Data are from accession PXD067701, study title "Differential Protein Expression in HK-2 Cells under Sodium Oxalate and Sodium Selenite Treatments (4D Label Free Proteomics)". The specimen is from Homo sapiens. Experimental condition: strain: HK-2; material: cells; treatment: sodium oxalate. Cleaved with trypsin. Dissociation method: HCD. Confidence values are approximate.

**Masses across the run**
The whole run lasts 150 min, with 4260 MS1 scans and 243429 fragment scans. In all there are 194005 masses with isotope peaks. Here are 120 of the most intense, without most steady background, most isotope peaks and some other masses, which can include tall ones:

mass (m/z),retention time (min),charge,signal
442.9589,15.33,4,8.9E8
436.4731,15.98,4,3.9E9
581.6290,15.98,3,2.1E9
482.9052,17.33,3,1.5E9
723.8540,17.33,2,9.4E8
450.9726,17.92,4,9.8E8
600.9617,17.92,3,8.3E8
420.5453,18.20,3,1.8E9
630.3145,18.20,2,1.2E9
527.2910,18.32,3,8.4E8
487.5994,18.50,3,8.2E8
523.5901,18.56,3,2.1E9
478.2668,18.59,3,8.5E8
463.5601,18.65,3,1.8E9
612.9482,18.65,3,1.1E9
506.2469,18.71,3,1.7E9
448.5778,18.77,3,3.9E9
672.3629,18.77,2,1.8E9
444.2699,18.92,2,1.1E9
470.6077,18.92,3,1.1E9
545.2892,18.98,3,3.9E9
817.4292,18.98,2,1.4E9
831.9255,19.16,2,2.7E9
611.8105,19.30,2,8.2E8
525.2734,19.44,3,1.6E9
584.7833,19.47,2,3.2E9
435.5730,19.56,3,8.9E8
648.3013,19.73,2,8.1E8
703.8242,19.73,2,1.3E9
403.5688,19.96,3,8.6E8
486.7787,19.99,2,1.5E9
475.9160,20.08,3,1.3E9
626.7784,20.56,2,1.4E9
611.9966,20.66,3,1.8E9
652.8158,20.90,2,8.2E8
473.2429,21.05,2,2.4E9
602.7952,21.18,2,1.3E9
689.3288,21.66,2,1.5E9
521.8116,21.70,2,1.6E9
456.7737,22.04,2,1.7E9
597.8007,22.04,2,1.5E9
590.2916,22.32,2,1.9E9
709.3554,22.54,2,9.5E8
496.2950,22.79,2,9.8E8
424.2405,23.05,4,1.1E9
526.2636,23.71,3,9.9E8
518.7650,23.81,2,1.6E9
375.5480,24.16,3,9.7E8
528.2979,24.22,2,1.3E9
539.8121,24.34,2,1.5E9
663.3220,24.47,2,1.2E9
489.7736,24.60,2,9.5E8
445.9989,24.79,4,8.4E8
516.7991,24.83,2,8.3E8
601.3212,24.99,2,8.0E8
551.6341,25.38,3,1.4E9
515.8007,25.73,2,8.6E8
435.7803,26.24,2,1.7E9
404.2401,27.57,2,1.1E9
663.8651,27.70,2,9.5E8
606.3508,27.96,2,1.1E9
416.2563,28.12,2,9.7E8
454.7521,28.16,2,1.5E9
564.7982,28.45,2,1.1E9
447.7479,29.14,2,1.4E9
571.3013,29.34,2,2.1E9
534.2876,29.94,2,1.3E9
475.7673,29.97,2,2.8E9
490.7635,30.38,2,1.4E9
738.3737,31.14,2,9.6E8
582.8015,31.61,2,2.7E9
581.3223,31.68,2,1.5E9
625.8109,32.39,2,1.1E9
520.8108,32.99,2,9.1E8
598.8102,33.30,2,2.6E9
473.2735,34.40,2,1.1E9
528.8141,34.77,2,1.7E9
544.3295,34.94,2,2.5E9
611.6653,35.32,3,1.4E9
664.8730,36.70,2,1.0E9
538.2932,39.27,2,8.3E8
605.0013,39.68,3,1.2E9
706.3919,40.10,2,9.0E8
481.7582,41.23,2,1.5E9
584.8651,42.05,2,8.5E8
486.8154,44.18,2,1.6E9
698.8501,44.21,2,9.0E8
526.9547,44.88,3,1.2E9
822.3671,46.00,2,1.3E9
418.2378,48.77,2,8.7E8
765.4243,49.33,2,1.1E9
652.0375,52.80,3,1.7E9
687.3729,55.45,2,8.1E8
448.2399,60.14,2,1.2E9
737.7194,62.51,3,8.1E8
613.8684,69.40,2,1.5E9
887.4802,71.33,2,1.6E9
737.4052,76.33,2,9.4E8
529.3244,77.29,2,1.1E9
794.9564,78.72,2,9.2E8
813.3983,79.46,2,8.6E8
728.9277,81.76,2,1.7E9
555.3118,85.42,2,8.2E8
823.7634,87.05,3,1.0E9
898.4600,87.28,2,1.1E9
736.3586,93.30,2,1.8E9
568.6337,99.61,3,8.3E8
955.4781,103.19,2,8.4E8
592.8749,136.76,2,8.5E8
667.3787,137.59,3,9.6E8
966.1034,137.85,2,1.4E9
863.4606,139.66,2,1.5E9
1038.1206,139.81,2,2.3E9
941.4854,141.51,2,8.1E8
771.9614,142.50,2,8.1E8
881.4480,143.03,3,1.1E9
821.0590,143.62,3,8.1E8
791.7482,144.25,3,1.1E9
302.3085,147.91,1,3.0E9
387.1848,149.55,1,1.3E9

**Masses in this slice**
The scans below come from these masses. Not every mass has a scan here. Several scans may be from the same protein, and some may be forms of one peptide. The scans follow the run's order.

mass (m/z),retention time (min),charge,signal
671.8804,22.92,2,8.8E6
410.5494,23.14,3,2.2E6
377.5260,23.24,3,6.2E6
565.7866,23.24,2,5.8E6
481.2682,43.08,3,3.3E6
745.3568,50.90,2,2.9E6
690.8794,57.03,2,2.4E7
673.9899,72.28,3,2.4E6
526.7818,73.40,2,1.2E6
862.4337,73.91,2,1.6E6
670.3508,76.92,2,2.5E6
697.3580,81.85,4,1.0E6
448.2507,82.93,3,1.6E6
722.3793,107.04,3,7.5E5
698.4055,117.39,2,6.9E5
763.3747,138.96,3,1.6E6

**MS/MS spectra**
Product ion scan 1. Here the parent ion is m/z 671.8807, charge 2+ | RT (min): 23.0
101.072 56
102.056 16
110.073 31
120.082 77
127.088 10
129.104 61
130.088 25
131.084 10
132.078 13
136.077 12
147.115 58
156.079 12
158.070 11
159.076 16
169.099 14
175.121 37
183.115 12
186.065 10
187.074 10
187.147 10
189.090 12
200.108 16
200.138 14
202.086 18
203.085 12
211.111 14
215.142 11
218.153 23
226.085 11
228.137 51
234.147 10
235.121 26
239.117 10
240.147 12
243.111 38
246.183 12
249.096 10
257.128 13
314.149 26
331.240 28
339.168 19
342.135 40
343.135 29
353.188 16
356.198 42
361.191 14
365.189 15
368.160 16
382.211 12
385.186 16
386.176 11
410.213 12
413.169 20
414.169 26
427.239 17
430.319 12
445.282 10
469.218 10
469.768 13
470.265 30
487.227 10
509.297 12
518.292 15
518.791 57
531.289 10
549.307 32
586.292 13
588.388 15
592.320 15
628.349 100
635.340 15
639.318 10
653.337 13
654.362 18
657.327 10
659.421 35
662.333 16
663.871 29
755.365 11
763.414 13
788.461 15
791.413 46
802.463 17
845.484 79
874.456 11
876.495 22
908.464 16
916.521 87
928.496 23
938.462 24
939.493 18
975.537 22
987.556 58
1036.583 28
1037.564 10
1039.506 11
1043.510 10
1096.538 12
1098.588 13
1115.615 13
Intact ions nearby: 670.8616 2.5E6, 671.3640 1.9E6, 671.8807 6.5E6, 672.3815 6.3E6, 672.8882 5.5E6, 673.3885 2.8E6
Ion assignments:
101.07 → Imm-Q
102.06 → Imm-E
129.10 → y1-H2O
130.09 → y1-NH3
147.12 → y1
211.11 → b2-NH3
218.15 → y2
228.14 → b2
314.15 → int(NQA)
331.24 → y3
339.17 → b3-NH3
356.20 → b3
385.19 → int(NQAA)
410.21 → b4-NH3
427.24 → b4
549.31 → y12-H2O++
659.42 → y7
788.46 → y8
845.48 → y9
916.52 → y10
987.56 → y11
1098.59 → y12-NH3
1115.62 → y12
Proposed sequence: INQAAGEASAVLAK (near certain, 99%)

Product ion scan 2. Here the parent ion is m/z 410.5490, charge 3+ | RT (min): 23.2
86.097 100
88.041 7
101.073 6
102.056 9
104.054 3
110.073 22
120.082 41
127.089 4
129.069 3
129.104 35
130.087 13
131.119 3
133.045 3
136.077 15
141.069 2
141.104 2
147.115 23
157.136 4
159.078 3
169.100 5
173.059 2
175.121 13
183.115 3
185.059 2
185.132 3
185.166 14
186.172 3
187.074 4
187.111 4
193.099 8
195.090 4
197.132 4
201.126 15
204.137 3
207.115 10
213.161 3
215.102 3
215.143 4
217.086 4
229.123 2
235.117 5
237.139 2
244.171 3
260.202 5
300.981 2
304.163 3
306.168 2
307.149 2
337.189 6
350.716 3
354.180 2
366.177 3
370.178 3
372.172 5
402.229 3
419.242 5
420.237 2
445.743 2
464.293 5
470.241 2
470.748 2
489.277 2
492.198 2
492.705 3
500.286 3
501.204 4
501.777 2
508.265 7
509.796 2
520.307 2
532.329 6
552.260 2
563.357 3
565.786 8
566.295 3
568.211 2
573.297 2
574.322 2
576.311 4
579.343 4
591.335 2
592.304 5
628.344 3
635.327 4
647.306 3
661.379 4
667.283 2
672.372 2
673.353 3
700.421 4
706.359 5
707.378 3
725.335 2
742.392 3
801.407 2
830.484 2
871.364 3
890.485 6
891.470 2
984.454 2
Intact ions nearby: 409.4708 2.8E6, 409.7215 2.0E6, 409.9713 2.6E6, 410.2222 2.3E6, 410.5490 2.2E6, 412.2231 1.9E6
Ion assignments:
86.10 → Imm-L/I
88.04 → Imm-D
102.06 → Imm-E
110.07 → Imm-H
120.08 → Imm-F
129.10 → y1-H2O
130.09 → y1-NH3
147.12 → y1
159.08 → int(GE-CO)
173.06 → int(DG)
187.07 → int(GE)
187.11 → a2
204.14 → y3++
215.10 → b2
237.14 → int(HV)
260.20 → y2
350.72 → y6++
464.29 → y4
470.75 → y8-H2O++
508.27 → y9++
563.36 → y5
565.79 → y10++
667.28 → b6
700.42 → y6
Proposed sequence: VDGEEHVGFLK (near certain, 99%)

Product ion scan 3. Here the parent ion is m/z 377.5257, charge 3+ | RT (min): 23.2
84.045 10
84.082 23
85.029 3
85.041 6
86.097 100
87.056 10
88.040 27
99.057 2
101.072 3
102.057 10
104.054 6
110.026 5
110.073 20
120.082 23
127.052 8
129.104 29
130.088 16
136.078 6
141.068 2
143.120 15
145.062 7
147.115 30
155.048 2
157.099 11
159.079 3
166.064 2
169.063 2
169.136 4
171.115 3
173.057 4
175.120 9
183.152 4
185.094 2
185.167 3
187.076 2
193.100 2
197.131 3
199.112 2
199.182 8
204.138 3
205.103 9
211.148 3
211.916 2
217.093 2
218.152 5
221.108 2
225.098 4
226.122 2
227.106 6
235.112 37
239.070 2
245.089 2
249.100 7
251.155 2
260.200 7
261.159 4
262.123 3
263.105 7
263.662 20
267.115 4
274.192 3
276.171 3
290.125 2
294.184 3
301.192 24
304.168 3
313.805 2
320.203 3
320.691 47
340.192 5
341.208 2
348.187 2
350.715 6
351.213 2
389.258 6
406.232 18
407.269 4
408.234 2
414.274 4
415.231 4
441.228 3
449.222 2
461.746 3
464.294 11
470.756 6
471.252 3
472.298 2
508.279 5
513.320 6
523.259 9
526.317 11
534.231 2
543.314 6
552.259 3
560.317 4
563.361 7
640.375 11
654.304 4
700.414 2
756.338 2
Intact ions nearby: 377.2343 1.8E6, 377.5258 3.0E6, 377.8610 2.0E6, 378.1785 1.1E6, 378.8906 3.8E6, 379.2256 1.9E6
Against scan 2, the neutral mass is about 99.07 Da lighter. Shared peaks include scan 2's y1, y2, y3++, y4, y5, y6 and y6++.
Ion assignments:
84.05 → Imm-E-H2O
84.08 → Imm-K-NH3
86.10 → Imm-L/I
88.04 → a1
102.06 → Imm-E
110.07 → Imm-H
120.08 → Imm-F
129.10 → y1-H2O
130.09 → y1-NH3
145.06 → a2
147.12 → y1
155.05 → b2-H2O
173.06 → b2
204.14 → y3++
260.20 → y2
304.17 → int(VGF)
350.72 → y6++
389.26 → y3-H2O
406.23 → y7-H2O++
407.27 → y3
415.23 → y7++
441.23 → int(HVGF)
464.29 → y4
470.76 → y8-H2O++
471.25 → y8-NH3++
563.36 → y5
700.41 → y6
Proposed sequence: DGEEHVGFLK (near certain, 99%)

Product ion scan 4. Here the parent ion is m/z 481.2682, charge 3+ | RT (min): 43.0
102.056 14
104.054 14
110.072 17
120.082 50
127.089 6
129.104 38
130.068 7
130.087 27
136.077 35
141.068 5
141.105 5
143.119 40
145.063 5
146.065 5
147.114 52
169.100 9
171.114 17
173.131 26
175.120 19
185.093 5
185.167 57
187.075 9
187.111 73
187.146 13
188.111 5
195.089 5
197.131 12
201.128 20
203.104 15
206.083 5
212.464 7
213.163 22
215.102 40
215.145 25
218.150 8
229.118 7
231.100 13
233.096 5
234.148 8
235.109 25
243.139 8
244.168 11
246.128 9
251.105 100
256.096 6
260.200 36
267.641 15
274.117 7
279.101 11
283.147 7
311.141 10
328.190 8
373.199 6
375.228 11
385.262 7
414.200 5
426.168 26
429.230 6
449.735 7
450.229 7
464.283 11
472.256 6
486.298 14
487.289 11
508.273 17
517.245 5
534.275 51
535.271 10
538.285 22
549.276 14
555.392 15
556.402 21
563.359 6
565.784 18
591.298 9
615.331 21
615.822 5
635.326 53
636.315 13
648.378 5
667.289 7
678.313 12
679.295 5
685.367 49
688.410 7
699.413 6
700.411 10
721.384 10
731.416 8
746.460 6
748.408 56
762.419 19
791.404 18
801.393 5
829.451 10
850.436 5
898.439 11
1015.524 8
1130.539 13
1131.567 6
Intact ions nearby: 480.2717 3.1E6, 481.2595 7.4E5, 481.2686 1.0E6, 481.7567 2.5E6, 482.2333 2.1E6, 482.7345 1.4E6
Compared with scan 2, the neutral mass is about 212.16 Da heavier. Shared peaks include that scan's y1, y2, y4, y5, y6, y9++ and y10++.
Ion assignments:
102.06 → Imm-E
110.07 → Imm-H
120.08 → Imm-F
129.10 → y1-H2O
130.09 → y1-NH3
147.11 → y1
185.17 → a2
213.16 → b2
260.20 → y2
328.19 → int(LVD)
464.28 → y4
508.27 → y9++
563.36 → y5
565.78 → y10++
700.41 → y6
829.45 → y7
1015.52 → y9
1130.54 → y10
Proposed sequence: VLVDGEEHVGFLK (near certain, 99%)

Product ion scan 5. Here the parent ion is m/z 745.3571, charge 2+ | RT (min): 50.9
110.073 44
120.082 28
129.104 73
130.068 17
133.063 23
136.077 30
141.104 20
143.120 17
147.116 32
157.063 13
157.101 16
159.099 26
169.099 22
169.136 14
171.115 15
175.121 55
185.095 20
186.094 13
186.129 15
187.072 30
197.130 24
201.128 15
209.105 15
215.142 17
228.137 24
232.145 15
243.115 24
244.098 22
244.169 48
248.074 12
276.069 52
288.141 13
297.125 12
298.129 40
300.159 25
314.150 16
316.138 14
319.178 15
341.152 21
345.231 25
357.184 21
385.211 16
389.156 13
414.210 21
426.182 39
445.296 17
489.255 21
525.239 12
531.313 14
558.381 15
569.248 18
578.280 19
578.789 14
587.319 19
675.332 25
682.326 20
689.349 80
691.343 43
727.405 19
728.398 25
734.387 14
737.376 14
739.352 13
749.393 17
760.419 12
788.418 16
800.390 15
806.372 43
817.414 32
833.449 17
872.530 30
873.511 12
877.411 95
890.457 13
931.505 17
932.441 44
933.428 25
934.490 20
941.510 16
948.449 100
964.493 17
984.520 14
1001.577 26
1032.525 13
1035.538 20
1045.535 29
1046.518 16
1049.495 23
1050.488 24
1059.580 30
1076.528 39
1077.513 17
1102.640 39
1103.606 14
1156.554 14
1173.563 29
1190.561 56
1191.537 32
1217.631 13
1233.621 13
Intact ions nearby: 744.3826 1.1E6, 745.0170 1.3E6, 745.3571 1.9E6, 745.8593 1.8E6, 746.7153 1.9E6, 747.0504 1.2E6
Ion assignments:
175.12 → y1
187.07 → b2
300.16 → b3
314.15 → int(NQA)
345.23 → y3
525.24 → b5-NH3
531.31 → y4
691.34 → y5
806.37 → y6
877.41 → y7
948.45 → y8
1190.56 → y10
Proposed sequence: DAINQAADC[Carbamidomethyl]WGIR (near certain, 99%)

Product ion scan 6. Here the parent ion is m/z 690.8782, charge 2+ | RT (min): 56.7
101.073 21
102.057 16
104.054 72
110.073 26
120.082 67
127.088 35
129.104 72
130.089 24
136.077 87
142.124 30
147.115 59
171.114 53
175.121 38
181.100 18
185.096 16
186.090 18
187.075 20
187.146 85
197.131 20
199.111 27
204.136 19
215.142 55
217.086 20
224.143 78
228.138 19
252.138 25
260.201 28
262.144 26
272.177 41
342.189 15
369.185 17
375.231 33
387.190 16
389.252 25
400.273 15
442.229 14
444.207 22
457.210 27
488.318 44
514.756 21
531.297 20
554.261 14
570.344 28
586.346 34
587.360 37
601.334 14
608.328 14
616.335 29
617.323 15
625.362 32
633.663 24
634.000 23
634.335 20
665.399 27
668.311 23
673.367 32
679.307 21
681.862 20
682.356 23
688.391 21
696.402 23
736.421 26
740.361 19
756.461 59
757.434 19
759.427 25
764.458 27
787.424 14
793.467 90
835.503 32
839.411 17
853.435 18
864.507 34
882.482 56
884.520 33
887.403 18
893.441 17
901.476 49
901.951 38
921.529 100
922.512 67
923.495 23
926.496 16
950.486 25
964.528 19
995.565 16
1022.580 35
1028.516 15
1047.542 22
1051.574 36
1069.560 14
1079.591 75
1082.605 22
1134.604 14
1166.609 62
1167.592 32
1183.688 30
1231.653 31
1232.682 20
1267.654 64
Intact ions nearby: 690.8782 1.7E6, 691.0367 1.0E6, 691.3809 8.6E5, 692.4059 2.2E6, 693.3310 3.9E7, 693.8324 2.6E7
Ion assignments:
104.05 → Imm-M
136.08 → Imm-Y
171.11 → b2
175.12 → y1
186.09 → int(GAG)
389.25 → y3
531.30 → y11-H2O++
634.34 → y13++
665.40 → y5
681.86 → precursor-H2O++
682.36 → precursor-NH3++
736.42 → y6
793.47 → y7
864.51 → y8
921.53 → y9
1022.58 → y10
1079.59 → y11
1267.65 → y13
Proposed sequence: IGMGTGAGAYILTR (near certain, 99%)

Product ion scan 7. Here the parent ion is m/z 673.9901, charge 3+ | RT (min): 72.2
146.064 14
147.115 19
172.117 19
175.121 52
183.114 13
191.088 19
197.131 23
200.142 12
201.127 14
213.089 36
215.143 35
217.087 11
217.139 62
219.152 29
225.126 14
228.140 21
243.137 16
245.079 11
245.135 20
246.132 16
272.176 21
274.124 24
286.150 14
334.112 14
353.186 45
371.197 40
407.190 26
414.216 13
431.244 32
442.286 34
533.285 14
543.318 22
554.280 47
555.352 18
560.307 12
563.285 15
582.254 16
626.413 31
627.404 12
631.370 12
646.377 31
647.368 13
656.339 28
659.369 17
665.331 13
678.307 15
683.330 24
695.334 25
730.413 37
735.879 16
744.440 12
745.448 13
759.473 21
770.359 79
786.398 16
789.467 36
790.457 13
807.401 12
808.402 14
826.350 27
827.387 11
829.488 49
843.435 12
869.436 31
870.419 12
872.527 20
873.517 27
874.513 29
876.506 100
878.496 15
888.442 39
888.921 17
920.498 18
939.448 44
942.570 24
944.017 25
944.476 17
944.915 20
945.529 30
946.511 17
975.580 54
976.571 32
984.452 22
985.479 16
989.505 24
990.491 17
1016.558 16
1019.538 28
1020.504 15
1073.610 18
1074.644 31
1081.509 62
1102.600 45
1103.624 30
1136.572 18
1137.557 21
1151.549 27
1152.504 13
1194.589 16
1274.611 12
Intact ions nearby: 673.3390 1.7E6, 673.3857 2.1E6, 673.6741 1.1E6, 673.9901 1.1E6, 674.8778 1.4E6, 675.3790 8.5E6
Ion assignments:
175.12 → y1
217.14 → a2
245.14 → b2
554.28 → y4
683.33 → y5
770.36 → y6
826.35 → b7
869.44 → y7
939.45 → b8
984.45 → y8
1081.51 → y9
1151.55 → b10
1194.59 → y10
Proposed sequence: MLNSNHELPDVSEFMTR (near certain, 99%)

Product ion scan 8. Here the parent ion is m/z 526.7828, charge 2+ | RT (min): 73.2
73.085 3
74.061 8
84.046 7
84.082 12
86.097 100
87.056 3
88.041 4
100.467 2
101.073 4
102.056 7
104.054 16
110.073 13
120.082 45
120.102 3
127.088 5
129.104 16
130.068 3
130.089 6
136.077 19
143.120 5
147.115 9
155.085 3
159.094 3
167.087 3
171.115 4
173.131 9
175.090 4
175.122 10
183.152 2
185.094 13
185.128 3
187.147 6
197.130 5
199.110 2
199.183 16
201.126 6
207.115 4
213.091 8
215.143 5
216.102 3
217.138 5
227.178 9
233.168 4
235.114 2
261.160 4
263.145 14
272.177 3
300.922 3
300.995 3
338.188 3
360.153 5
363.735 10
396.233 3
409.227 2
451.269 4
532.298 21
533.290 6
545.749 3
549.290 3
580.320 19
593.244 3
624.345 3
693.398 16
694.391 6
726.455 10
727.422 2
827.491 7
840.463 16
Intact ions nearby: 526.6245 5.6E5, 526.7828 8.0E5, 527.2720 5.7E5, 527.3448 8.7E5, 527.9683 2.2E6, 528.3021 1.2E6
Ion assignments:
84.05 → Imm-E-H2O
86.10 → Imm-L/I
88.04 → a1
102.06 → Imm-E
120.08 → Imm-F
136.08 → Imm-Y
175.12 → y1
185.09 → a2
213.09 → b2
338.19 → y2
360.15 → b3
451.27 → y3
580.32 → y4
693.40 → y5
840.46 → y6
Proposed sequence: DPFLELYR (near certain, 99%)

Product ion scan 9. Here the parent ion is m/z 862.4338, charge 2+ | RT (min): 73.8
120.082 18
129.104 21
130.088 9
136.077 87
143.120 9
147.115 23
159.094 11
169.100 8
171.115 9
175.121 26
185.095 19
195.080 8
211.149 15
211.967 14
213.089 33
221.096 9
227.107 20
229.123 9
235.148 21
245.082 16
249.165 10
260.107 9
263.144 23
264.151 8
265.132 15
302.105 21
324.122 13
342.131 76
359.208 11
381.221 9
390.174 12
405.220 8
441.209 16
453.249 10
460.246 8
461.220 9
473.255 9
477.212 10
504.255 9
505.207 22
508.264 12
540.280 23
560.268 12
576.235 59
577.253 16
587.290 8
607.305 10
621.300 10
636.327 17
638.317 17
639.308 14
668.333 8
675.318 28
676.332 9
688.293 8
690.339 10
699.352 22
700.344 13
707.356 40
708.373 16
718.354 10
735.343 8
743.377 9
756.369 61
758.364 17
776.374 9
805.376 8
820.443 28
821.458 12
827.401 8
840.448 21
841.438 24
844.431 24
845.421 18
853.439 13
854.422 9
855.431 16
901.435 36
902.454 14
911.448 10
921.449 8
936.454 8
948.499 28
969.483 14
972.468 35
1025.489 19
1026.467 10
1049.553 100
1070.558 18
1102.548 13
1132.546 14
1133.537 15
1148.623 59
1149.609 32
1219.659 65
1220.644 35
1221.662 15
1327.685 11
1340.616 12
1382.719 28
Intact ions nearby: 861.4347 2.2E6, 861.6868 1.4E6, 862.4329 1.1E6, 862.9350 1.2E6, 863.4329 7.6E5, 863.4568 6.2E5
Ion assignments:
136.08 → Imm-Y
175.12 → y1
185.10 → a2
195.08 → b2-H2O
213.09 → b2
324.12 → b3-H2O
342.13 → b3
508.26 → y4
576.24 → b5
636.33 → y5
690.34 → y6-NH3
707.36 → y6
820.44 → y7
948.50 → y8
1049.55 → y9
1148.62 → y10
1219.66 → y11
1382.72 → y12
Proposed sequence: DPEYAVTQLAQTTMR (near certain, 99%)

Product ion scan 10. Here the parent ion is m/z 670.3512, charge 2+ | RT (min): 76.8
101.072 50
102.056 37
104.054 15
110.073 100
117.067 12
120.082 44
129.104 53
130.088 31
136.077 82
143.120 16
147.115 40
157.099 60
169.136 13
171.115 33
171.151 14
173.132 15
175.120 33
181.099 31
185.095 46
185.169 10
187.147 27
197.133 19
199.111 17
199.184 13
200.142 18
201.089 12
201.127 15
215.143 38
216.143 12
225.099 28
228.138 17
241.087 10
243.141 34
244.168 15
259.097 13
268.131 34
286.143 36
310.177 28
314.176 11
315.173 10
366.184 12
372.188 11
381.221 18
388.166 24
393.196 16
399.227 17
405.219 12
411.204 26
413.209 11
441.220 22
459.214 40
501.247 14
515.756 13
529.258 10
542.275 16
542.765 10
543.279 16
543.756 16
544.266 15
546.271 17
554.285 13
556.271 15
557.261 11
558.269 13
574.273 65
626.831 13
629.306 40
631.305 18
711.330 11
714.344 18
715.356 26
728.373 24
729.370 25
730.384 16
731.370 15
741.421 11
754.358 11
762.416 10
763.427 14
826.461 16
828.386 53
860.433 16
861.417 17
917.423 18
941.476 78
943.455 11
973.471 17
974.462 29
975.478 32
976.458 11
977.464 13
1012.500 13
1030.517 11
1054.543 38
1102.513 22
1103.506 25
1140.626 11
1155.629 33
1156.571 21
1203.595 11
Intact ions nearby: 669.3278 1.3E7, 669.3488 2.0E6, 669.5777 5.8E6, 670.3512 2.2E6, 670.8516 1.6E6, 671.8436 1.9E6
Ion assignments:
104.05 → Imm-M
129.10 → y1-H2O
130.09 → y1-NH3
136.08 → Imm-Y
147.12 → y1
157.10 → a2
185.10 → b2
268.13 → b3-H2O
286.14 → b3
310.18 → y2
381.22 → b4-H2O
399.23 → b4
441.22 → y3
626.83 → y10++
714.34 → y5
828.39 → y6
941.48 → y7
1012.50 → b9-H2O
1030.52 → b9
1054.54 → y8
Proposed sequence: SPTLLNC[Carbamidomethyl]LMYK (near certain, 99%)

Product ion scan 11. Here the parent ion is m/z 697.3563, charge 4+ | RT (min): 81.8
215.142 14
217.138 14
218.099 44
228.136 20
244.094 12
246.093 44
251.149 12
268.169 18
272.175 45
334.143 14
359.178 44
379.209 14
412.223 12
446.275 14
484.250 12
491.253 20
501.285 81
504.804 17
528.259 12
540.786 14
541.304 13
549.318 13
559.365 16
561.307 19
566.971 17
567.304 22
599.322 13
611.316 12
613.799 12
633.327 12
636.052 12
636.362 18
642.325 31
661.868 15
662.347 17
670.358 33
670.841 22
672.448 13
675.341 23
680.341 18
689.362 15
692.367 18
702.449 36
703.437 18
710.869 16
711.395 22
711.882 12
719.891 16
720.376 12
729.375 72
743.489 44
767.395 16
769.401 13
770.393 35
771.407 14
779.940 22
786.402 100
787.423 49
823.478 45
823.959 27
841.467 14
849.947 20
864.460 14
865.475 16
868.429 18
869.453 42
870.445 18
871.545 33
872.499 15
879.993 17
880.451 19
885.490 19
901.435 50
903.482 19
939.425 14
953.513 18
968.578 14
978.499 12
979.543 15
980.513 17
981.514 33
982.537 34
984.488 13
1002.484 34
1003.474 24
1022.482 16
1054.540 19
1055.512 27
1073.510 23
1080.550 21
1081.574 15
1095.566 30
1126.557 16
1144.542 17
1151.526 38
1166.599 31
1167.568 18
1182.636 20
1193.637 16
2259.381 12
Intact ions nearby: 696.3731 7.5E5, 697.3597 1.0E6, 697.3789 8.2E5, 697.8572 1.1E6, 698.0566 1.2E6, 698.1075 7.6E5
Ion assignments: no ion series assigned
Proposed sequence: no reliable match

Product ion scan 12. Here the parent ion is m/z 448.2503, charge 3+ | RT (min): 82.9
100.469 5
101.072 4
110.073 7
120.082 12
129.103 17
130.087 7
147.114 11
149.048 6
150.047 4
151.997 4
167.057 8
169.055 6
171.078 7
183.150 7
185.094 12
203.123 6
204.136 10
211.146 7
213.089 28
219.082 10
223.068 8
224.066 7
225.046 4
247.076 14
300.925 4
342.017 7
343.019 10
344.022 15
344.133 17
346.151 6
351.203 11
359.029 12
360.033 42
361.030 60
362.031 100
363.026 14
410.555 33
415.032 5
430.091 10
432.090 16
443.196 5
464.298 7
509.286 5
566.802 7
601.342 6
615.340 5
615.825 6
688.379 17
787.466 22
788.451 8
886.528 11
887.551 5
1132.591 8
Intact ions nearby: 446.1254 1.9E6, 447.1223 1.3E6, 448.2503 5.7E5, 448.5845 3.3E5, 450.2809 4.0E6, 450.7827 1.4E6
Ion assignments:
110.07 → Imm-H
120.08 → Imm-F
129.10 → y1-H2O
130.09 → y1-NH3
147.11 → y1
183.15 → a2
204.14 → y2
211.15 → b2
351.20 → y3
410.56 → y11+++
464.30 → y4
509.29 → y9++
566.80 → y10++
601.34 → y5
688.38 → y6
787.47 → y7
886.53 → y8
1132.59 → y10
Proposed sequence: LPDMVVSHLFGK (near certain, 99%)

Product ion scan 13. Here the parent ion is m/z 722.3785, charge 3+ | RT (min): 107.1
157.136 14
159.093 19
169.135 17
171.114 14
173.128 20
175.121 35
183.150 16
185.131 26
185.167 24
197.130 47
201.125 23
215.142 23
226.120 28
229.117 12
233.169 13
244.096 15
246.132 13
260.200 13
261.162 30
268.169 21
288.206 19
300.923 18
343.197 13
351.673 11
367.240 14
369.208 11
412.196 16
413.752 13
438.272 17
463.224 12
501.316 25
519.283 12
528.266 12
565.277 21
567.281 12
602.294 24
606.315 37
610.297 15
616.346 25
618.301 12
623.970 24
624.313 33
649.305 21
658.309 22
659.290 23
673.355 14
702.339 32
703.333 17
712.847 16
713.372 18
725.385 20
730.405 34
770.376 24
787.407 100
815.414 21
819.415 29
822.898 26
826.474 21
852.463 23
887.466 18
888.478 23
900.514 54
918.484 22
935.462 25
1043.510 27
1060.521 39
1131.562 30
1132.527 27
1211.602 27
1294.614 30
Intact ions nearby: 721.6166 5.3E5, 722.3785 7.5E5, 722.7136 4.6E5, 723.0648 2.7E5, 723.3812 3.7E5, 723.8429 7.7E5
Ion assignments:
169.14 → a2
175.12 → y1
197.13 → b2
351.67 → y5++
565.28 → y4
606.32 → y10++
623.97 → y17+++
702.34 → y5
815.41 → y6
822.90 → y15++
935.46 → y17++
Proposed sequence: VPVPQFGGGDPADIIHDFQR (very likely, 90%)
Apparently also in the isolation window: LATVAPMSVYAC[Carbamidomethyl]LGNDAAAIR, charge 3, m/z 722.03; its peaks: b2 185.13, y2 288.21, y5 501.32, y6 616.35, y8 787.41, y11 1131.56

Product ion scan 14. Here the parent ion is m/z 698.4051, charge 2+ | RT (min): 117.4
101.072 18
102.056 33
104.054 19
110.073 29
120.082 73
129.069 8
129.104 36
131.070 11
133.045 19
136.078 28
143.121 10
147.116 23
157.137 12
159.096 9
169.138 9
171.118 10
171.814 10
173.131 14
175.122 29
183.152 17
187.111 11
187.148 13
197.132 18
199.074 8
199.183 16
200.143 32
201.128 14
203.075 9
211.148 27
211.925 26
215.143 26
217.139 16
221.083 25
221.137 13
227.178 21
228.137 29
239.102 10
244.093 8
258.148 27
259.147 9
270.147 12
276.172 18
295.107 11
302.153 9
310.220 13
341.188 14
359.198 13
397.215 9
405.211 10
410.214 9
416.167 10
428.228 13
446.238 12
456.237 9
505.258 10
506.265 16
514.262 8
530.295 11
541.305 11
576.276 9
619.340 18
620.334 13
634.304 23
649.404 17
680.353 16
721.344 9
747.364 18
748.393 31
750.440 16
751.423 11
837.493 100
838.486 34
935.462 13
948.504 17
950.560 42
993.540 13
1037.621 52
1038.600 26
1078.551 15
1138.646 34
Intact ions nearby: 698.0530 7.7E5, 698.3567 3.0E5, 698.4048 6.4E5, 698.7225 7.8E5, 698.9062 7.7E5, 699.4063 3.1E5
Ion assignments:
120.08 → Imm-F
175.12 → y1
258.15 → b3
259.15 → y2-NH3
276.17 → y2
341.19 → b4-H2O
359.20 → b4
446.24 → b5
541.31 → b6-H2O
649.40 → y5
750.44 → y6
837.49 → y7
950.56 → y8
1037.62 → y9
1138.65 → y10
Proposed sequence: SGLTSISTFLLTR (near certain, 99%)

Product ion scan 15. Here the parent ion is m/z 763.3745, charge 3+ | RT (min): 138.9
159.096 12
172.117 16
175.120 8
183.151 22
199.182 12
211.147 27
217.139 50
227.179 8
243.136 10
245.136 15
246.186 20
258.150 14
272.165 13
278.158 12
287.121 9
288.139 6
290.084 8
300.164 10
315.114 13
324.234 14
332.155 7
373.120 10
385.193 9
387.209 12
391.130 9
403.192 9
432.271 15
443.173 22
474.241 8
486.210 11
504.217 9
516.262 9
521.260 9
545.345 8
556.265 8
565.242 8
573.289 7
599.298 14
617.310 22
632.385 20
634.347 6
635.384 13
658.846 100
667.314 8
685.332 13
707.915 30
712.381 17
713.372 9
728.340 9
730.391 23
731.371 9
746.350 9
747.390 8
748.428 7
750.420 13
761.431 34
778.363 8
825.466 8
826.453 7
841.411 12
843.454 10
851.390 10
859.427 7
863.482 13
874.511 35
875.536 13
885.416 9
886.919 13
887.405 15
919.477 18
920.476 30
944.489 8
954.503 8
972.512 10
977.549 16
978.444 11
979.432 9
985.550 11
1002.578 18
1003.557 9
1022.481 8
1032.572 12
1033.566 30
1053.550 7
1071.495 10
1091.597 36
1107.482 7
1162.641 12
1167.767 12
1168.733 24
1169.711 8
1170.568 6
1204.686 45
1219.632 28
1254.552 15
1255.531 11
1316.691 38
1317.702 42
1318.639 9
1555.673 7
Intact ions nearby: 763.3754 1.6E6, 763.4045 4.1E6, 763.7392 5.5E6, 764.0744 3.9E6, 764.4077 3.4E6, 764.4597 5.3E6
Ion assignments:
217.14 → a2
245.14 → b2
278.16 → y2
385.19 → b4-H2O
565.24 → y5
851.39 → y14++
886.92 → y15++
978.44 → y8
1022.48 → y18++
1071.50 → b19++
1107.48 → y9
1254.55 → y10
Proposed sequence: MLSAIAFSNVFEHYLGDDMK (very likely, 85%)

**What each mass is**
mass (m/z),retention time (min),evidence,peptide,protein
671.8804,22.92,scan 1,INQAAGEASAVLAK,STOML2
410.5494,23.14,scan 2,VDGEEHVGFLK,EMC7
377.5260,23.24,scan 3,DGEEHVGFLK,EMC7
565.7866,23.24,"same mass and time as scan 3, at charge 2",DGEEHVGFLK,EMC7
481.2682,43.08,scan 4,VLVDGEEHVGFLK,EMC7
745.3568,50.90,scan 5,DAINQAADC[Carbamidomethyl]WGIR,STOML2
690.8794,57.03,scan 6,IGMGTGAGAYILTR,NDRG1
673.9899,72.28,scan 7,MLNSNHELPDVSEFMTR,EMC7
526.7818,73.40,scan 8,DPFLELYR,CPNE7
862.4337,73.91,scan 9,DPEYAVTQLAQTTMR,STOML2
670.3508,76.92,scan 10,SPTLLNC[Carbamidomethyl]LMYK,STT3B
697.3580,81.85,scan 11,no label,-
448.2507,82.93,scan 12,LPDMVVSHLFGK,NDRG1
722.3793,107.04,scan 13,VPVPQFGGGDPADIIHDFQR,ITM2C
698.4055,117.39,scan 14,SGLTSISTFLLTR,STT3B
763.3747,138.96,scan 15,MLSAIAFSNVFEHYLGDDMK,STT3B

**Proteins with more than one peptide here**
- Scans 1, 5 and 9: 3 peptides of Stomatin-like protein 2, mitochondrial (STOML2, Q9UJZ1). These scans cover residues 121-135, 159-171 and 237-250 of its 356 residues.
- Scans 2, 3, 4 and 7: 4 peptides of Endoplasmic reticulum membrane protein complex subunit 7 (EMC7, Q9NPA0). These scans cover residues 67-79 and 200-216 of its 242 residues.
- Scans 6 and 12: 2 peptides of Protein NDRG1 (NDRG1, Q92597). These scans cover residues 135-148 and 187-198 of its 394 residues.
- Scans 10, 14 and 15: 3 peptides of Dolichyl-diphosphooligosaccharide--protein glycosyltransferase subunit STT3B (STT3B, Q8TCJ2). These scans cover residues 178-190, 470-489 and 709-719 of its 826 residues.